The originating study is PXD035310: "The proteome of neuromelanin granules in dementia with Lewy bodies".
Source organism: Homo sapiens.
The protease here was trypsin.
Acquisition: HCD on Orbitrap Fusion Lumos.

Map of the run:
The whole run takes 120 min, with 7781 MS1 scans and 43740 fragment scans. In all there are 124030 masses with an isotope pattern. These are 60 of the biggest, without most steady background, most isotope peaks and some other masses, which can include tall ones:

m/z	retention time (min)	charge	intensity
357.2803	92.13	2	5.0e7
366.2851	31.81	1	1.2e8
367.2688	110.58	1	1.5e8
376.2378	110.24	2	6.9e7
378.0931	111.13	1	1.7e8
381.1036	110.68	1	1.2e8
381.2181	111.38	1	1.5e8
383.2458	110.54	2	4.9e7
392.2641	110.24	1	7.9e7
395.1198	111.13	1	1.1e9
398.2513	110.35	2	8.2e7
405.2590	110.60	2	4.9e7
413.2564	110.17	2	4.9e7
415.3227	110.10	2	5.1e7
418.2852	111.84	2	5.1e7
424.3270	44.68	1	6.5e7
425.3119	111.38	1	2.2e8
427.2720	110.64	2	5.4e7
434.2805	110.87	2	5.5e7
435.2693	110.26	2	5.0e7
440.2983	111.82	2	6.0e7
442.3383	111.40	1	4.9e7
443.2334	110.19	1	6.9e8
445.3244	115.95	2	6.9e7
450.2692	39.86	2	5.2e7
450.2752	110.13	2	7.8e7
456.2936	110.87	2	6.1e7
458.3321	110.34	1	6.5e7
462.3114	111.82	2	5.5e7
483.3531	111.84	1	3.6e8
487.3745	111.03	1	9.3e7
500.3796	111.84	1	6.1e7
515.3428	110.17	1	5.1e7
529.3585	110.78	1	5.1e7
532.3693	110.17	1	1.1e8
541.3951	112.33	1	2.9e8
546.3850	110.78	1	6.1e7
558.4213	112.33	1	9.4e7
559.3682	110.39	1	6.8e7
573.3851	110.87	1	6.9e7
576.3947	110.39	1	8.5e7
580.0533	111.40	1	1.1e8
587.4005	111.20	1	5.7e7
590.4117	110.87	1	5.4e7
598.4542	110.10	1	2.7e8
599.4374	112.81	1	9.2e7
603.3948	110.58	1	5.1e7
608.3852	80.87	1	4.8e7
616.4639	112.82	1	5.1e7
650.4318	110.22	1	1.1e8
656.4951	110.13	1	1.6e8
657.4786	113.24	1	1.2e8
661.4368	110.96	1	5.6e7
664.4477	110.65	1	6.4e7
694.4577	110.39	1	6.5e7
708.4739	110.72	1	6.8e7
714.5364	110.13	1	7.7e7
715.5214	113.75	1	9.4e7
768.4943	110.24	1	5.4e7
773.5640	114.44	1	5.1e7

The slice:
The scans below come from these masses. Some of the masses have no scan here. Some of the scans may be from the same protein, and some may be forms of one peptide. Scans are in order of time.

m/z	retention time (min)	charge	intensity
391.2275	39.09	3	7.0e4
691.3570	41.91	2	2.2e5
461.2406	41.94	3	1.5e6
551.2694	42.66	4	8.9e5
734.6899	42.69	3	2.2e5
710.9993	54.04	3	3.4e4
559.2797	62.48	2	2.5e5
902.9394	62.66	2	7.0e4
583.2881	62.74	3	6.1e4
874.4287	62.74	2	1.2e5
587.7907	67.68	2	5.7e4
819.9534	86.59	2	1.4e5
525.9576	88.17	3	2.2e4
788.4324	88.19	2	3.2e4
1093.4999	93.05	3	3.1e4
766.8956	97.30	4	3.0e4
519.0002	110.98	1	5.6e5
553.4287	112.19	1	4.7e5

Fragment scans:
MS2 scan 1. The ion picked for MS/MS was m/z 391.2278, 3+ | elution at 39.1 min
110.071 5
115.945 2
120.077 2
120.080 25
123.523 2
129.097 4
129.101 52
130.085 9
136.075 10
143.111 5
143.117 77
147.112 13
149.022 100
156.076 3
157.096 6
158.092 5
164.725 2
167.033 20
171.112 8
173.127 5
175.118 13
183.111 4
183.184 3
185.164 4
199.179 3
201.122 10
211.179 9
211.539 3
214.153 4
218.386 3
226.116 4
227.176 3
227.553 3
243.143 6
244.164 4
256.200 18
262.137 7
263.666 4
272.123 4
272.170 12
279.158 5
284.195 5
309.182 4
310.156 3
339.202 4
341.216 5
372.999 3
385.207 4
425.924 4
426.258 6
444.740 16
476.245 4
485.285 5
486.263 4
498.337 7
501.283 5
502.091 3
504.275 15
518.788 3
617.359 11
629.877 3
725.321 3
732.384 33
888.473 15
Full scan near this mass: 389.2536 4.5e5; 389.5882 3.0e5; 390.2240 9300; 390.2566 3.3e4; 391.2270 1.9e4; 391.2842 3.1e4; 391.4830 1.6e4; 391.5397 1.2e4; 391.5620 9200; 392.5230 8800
Peak assignments:
147.112  y1 +K
244.164  y2 +P
341.216  y3 +P
888.473  y7
444.740  y7^2
501.283  y8^2 +L
171.112  b2 +GL
284.195  b3 +L
129.101  y1-H2O
130.085  y1-NH3
504.275  b9-H2O^2
143.117  a2
256.200  a3
Proposed sequence: GLLRIMM[Oxidation]PPK
Confidence: 65%
Alternative assignments: GLLRIM[Oxidation]MPPK - 35%
Localization is not certain.

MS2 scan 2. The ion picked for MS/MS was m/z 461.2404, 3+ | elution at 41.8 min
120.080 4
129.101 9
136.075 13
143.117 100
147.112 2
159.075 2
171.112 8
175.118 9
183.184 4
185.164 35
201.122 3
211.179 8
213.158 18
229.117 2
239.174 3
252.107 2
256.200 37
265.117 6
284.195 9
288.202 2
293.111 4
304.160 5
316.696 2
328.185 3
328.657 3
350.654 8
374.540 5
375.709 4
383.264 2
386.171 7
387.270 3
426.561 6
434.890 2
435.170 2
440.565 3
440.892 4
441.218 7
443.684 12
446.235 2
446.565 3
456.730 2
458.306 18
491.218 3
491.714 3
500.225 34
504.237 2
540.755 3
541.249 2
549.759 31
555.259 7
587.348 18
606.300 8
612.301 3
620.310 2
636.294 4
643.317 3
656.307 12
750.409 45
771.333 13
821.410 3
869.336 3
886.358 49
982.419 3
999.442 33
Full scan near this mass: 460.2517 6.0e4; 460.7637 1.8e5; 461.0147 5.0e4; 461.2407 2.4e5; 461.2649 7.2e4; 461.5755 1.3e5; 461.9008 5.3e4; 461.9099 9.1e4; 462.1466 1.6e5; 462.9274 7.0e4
Peak assignments:
175.118  y1 +R
304.160  y2 +E
441.218  y3 +H
555.259  y4 +N
656.307  y5 +T
328.657  y5^2
771.333  y6 +D
386.171  y6^2
886.358  y7 +D
443.684  y7^2
999.442  y8 +L
500.225  y8^2
549.759  y9^2 +V
606.300  y10^2 +L
171.112  b1 +[Carbamidomethyl]-I
284.195  b2 +L
383.264  b3 +V
869.336  y7-NH3
435.170  y7-NH3^2
982.419  y8-NH3
491.218  y8-H2O^2
491.714  y8-NH3^2
540.755  y9-H2O^2
541.249  y9-NH3^2
143.117  a1
256.200  a2
185.164  internal LV-CO
201.122  internal LD-CO
213.158  internal LV
229.117  internal LD
252.107  internal NH
328.185  internal VLD
Proposed sequence: [Carbamidomethyl]-ILVLDDTNHER
Confidence: 85%
Alternative assignments: none of these - 15%

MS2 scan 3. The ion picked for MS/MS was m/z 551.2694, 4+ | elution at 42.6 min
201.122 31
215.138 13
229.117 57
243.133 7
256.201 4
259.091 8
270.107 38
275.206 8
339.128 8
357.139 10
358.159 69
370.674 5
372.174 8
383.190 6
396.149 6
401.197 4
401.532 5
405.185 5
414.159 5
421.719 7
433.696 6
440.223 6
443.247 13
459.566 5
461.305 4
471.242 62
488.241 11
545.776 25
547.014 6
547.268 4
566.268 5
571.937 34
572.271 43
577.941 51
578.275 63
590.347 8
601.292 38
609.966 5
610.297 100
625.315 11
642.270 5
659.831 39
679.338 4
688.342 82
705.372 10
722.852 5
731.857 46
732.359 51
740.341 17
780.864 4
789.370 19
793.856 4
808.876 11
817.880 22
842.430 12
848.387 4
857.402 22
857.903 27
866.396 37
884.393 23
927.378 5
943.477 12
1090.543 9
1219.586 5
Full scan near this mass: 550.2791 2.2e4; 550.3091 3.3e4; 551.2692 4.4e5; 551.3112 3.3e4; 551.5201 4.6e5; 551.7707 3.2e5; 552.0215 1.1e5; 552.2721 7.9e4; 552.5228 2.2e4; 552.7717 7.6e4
Peak assignments:
275.206  y2 +KK
461.305  y4 +SV
590.347  y5 +E
705.372  y6 +D
842.430  y7 +H
421.719  y7^2
943.477  y8 +T
1090.543  y9 +F
545.776  y9^2
1219.586  y10 +E
610.297  y10^2
659.831  y11^2 +V
440.223  y11^3
688.342  y12^2 +G
731.857  y13^2 +S
488.241  y13^3
789.370  y14^2 +D
817.880  y15^2 +G
577.941  y16^3 +P
229.117  b2 +VE
358.159  b3 +E
471.242  b4 +L
625.315  b6 +PG
740.341  b7 +D
884.393  b9 +SG
601.292  y10-H2O^2
679.338  y12-H2O^2
722.852  y13-H2O^2
780.864  y14-NH3^2
808.876  y15-H2O^2
857.402  y16-H2O^2
201.122  a2
443.247  a4
547.014  parent-NH3^4
215.138  internal EL-CO
243.133  internal EL
259.091  internal EE
270.107  internal PGD
357.139  internal PGDS
372.174  internal EEL
383.190  internal LPGD
414.159  internal PGDSG
547.268  parent-NH3^4 iso1
578.275  y16^3 iso1
732.359  y13^2 iso1
857.903  y16-H2O^2 iso1
Proposed sequence: VEELPGDSGVEFTHDESVKK
Confidence: 99%
Alternative assignments: n/a

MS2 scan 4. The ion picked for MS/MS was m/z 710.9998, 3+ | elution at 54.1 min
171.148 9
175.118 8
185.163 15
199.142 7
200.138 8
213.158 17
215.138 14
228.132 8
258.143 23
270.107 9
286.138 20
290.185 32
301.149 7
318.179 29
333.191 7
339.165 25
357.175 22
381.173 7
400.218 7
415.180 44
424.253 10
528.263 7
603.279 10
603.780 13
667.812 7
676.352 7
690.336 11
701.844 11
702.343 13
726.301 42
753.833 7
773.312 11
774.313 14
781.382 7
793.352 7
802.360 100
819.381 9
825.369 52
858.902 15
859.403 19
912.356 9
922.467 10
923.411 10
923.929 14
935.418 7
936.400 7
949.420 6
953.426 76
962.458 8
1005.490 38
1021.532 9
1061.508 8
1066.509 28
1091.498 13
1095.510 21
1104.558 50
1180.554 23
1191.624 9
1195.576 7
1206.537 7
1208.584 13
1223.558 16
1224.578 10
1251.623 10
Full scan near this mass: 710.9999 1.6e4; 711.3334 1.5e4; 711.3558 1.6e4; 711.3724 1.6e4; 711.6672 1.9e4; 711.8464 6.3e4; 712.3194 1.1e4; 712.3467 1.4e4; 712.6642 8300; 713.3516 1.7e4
Peak assignments:
962.458  y8
1091.498  y9 +E
667.812  y12^2 +SGV
753.833  y14^2 +GD
802.360  y15^2 +P
858.902  y16^2 +L
286.138  b2 +[Carbamidomethyl]-VE
415.180  b3 +E
528.263  b4 +L
793.352  y15-H2O^2
258.143  a2
270.107  internal PGD
859.403  y16^2 iso1
Proposed sequence: [Carbamidomethyl]-VEELPGDSGVEFTHDESVK
Confidence: 30%
Alternative assignments: VE[Carbamidomethyl]ELPGDSGVEFTHDESVK - 5%; none of these - 65%
Localization is not certain.

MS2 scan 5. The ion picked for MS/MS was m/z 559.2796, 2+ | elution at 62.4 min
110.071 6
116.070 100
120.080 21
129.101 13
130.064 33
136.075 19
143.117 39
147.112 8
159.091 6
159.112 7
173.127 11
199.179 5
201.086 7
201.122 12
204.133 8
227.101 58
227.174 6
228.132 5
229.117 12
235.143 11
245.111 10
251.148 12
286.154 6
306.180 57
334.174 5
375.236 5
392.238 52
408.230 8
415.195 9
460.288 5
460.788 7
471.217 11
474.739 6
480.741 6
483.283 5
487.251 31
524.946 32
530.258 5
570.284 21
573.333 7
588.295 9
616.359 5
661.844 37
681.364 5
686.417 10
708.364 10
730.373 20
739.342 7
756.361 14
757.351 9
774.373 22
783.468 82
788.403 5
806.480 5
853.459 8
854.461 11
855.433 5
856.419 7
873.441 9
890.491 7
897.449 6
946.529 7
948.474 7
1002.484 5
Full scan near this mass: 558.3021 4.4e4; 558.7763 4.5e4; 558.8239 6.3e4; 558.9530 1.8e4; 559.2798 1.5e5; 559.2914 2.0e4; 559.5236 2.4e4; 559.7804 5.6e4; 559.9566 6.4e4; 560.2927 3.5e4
Peak assignments:
116.070  y1 +P
245.111  y2 +E
530.258  y4 +WV
201.122  b2 +VT
588.295  b6
774.373  b7 +W
873.441  b8 +V
1002.484  b9 +E
227.101  y2-H2O
471.217  b5-H2O
570.284  b6-H2O
756.361  b7-H2O
757.351  b7-NH3
855.433  b8-H2O
856.419  b8-NH3
173.127  a2
415.195  internal WVE
159.091  imm(W)
Proposed sequence: VTNSSVWVEP
Confidence: 99%
Alternative assignments: n/a

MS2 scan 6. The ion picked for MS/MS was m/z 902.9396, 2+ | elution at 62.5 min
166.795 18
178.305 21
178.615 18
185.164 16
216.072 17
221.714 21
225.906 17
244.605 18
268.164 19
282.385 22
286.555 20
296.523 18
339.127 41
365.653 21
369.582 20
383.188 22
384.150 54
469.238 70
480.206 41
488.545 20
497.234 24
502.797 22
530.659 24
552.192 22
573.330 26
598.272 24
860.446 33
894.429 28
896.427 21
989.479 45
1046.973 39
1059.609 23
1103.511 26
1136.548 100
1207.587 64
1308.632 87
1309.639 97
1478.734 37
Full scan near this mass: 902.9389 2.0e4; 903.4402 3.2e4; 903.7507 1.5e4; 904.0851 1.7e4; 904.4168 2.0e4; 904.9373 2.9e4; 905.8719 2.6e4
Peak assignments:
573.330  y5
860.446  y8 +ATD
989.479  y9 +E
1136.548  y10 +F
1207.587  y11 +A
1308.632  y12 +T
1478.734  y14 +GL
384.150  b4
497.234  b5 +L
598.272  b6 +T
469.238  a5
894.429  parent-NH3^2
383.188  internal PDGL
1309.639  y12 iso1
Proposed sequence: [Carbamidomethyl]-GPDGLTAFEATDNQAIK
Confidence: 65%
Alternative assignments: GPD[Carbamidomethyl]GLTAFEATDNQAIK - 5%; none of these - 30%
Localization is not certain.

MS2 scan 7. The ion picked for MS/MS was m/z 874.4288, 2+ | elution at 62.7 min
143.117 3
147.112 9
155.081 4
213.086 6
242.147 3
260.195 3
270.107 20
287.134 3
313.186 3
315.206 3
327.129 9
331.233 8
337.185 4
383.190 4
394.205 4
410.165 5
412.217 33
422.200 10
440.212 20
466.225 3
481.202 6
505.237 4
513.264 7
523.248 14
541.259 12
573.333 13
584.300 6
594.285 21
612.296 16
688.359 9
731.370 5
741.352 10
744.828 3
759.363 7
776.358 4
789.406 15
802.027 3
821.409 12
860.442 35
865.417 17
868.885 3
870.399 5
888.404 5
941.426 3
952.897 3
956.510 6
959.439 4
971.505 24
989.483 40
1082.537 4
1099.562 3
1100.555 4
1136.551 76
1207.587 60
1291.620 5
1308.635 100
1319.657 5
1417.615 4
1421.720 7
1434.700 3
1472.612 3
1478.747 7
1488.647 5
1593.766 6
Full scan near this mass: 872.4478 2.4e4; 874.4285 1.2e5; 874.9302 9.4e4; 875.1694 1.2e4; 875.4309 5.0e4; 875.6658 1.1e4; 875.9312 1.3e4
Peak assignments:
147.112  y1 +K
260.195  y2 +I
331.233  y3 +A
573.333  y5 +NQ
688.359  y6 +D
789.406  y7 +T
860.442  y8 +A
989.483  y9 +E
1136.551  y10 +F
1207.587  y11 +A
1308.635  y12 +T
1421.720  y13 +L
1478.747  y14 +G
1593.766  y15 +D
155.081  b2 +GP
270.107  b3 +D
327.129  b4 +G
440.212  b5 +L
541.259  b6 +T
612.296  b7 +A
759.363  b8 +F
888.404  b9 +E
959.439  b10 +A
1417.615  b14
1488.647  b15 +A
1291.620  y12-NH3
422.200  b5-H2O
523.248  b6-H2O
594.285  b7-H2O
741.352  b8-H2O
870.399  b9-H2O
941.426  b10-H2O
412.217  a5
513.264  a6
584.300  a7
731.370  a8
865.417  parent-H2O^2
213.086  internal PD
313.186  internal QAI
383.190  internal PDGL
Proposed sequence: GPDGLTAFEATDNQAIK
Confidence: 99%
Alternative assignments: n/a

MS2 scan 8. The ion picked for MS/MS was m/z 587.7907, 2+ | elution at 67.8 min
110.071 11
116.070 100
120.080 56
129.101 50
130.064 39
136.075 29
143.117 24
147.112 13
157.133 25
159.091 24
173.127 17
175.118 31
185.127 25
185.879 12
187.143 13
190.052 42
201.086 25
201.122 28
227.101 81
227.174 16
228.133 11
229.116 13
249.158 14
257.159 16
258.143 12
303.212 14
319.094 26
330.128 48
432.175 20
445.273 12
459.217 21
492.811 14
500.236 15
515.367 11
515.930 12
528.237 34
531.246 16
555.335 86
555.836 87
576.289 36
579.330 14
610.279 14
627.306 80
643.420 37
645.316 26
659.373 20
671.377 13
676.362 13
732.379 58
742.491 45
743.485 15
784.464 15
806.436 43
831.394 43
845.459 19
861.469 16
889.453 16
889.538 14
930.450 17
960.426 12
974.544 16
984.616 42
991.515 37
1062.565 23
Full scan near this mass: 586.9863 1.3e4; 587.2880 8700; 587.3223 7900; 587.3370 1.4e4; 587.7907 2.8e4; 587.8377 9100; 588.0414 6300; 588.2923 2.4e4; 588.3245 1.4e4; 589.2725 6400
Relative to scan 5, this peptide measures about 57.02 Da heavier. Recurring here: scan 5's y1. Shifted by that mass: scan 5's b2 to 258.143, b6 to 645.316, b7 to 831.394.
Peak assignments:
116.070  y1 +P
258.143  b2 +[Carbamidomethyl]-VT
459.217  b4 +NS
645.316  b6 +SV
831.394  b7 +W
227.101  y2-H2O
528.237  b5-H2O
627.306  b6-H2O
129.101  a1
159.091  imm(W)
Proposed sequence: [Carbamidomethyl]-VTNSSVWVEP
Confidence: 50%
Alternative assignments: none of these - 50%

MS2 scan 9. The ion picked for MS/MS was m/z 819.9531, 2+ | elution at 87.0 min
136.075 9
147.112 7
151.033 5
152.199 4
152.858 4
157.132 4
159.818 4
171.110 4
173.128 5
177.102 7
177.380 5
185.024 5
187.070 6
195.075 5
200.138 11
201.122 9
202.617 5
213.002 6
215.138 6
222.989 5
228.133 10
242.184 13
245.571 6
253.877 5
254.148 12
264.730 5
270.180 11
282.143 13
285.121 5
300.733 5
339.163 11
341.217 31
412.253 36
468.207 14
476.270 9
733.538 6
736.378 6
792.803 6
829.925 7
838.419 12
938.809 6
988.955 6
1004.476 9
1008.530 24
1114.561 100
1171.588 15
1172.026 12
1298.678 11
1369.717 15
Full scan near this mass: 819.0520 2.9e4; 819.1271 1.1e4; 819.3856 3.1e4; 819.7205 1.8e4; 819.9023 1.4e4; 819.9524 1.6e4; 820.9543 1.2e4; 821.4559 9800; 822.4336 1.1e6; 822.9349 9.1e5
Peak assignments:
1114.561  y10
1298.678  y12 +AL
1369.717  y13 +A
270.180  b2 +[Carbamidomethyl]-VL
341.217  b3 +A
412.253  b4 +A
242.184  a2
200.138  internal VQ-CO
228.133  internal VQ
Proposed sequence: [Carbamidomethyl]-VLAALPAAELVQAC[Carbamidomethyl]R
Confidence: 40%
Alternative assignments: none of these - 60%

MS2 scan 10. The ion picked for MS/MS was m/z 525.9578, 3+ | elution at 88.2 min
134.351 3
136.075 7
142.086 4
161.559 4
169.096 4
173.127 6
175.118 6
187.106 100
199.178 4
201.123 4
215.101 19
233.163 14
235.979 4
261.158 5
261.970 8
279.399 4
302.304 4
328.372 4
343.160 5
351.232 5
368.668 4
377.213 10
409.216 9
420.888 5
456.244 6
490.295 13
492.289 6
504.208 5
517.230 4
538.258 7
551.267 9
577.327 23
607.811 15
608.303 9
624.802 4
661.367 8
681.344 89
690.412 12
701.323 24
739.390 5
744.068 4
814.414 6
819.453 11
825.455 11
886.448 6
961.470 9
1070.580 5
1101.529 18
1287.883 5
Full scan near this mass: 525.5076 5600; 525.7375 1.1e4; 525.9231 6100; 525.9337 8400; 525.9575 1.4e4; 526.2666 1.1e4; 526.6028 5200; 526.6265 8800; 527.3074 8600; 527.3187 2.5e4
Peak assignments:
175.118  y1 +R
377.213  y3 +TT
490.295  y4 +I
577.327  y5 +S
690.412  y6 +L
819.453  y7 +E
215.101  b2 +DV
343.160  b3 +Q
456.244  b4 +L
886.448  b8
739.390  b7-H2O
187.106  a2
Proposed sequence: DVQLSTIELSITTR
Confidence: 99%
Alternative assignments: n/a

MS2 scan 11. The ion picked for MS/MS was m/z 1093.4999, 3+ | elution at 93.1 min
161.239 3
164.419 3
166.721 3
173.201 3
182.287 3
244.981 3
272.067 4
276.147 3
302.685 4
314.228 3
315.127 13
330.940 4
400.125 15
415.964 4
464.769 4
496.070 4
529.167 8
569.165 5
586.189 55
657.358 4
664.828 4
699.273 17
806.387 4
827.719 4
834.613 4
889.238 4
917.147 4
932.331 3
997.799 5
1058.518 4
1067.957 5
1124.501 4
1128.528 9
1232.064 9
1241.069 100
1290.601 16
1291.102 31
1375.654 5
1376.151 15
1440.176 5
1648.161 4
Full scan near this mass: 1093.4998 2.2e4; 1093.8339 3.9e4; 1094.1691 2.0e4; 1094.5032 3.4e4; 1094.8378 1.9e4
Peak assignments:
657.358  y5
1241.069  y20^2
1290.601  y21^2 +V
1375.654  y23^2 +GL
1440.176  y24^2 +E
272.067  b2 +C[Carbamidomethyl]Q[Ammonia-loss]
400.125  b3 +Q
529.167  b4 +E
586.189  b5 +G
699.273  b6 +L
1232.064  y20-H2O^2
569.165  b5-NH3
315.127  internal QEG
1291.102  y21^2 iso1
1376.151  y23^2 iso1
Proposed sequence: C[Carbamidomethyl]Q[Ammonia-loss]QEGLVPEGGVEEERDHWQQFYFLSK
Confidence: 30%
Alternative assignments: C[Carbamidomethyl]QQ[Ammonia-loss]EGLVPEGGVEEERDHWQQFYFLSK - 10%; none of these - 60%
Localization is not certain.

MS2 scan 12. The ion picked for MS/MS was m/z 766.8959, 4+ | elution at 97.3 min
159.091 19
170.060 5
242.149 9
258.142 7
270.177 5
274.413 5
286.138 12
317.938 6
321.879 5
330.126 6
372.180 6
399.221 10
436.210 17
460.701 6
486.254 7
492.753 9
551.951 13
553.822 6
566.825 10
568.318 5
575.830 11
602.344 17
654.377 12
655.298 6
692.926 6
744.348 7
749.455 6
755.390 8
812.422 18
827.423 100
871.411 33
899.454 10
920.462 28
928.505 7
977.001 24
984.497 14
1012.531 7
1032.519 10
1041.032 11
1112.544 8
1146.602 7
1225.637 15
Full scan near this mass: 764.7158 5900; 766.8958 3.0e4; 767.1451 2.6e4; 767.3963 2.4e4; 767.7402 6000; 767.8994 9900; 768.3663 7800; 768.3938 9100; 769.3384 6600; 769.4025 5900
Peak assignments:
812.422  y7
899.454  y8 +S
1012.531  y9 +L
827.423  y15^2
551.951  y15^3
920.462  y16^2 +W
977.001  y17^2 +L
1041.032  y18^2 +Q
286.138  b2 +[Carbamidomethyl]-VE
399.221  b3 +L
486.254  b4 +S
871.411  b7 +EQQ
984.497  b8 +L
1112.544  b9 +Q
1225.637  b10 +L
1032.519  y18-NH3^2
258.142  a2
242.149  internal QL
330.126  internal DVD
159.091  imm(W)
Proposed sequence: [Carbamidomethyl]-VELSEQQLQLWPSDVDKLSPTDNLPR
Confidence: 35%
Alternative assignments: none of these - 65%

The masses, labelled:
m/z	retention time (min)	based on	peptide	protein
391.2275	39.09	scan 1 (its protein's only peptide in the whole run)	GLLRIMM[Oxidation]PPK (site uncertain)	HS2ST1 (rests on one peptide)
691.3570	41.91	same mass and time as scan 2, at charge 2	[Carbamidomethyl]-ILVLDDTNHER	CNP
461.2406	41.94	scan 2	[Carbamidomethyl]-ILVLDDTNHER	CNP
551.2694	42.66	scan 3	VEELPGDSGVEFTHDESVKK	FBXO2
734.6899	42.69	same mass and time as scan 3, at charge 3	VEELPGDSGVEFTHDESVKK	FBXO2
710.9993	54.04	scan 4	[Carbamidomethyl]-VEELPGDSGVEFTHDESVK (only a guess)	FBXO2, if the peptide is right
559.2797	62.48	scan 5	VTNSSVWVEP	FBXO2
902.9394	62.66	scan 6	[Carbamidomethyl]-GPDGLTAFEATDNQAIK (uncertain)	MTPN, if the peptide is right
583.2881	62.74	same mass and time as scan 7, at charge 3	GPDGLTAFEATDNQAIK	MTPN
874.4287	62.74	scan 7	GPDGLTAFEATDNQAIK	MTPN
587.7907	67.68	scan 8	[Carbamidomethyl]-VTNSSVWVEP (uncertain)	FBXO2, if the peptide is right
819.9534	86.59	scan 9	[Carbamidomethyl]-VLAALPAAELVQAC[Carbamidomethyl]R (only a guess)	FBXO2, if the peptide is right
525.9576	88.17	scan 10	DVQLSTIELSITTR	AGK
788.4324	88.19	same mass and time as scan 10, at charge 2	DVQLSTIELSITTR	AGK
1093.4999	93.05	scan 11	C[Carbamidomethyl]Q[Ammonia-loss]QEGLVPEGGVEEERDHWQQFYFLSK (only a guess)	FBXO2, if the peptide is right
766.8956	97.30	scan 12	[Carbamidomethyl]-VELSEQQLQLWPSDVDKLSPTDNLPR (only a guess)	CNP, if the peptide is right
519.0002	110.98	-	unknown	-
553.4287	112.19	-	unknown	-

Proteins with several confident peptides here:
- Scans 3 and 5: 2 peptides of F-box only protein 2 (FBXO2, Q9UK22). These scans cover residues 148-167 and 287-296 of its 296 residues. Scans 4, 8, 9 and 11 may belong here too.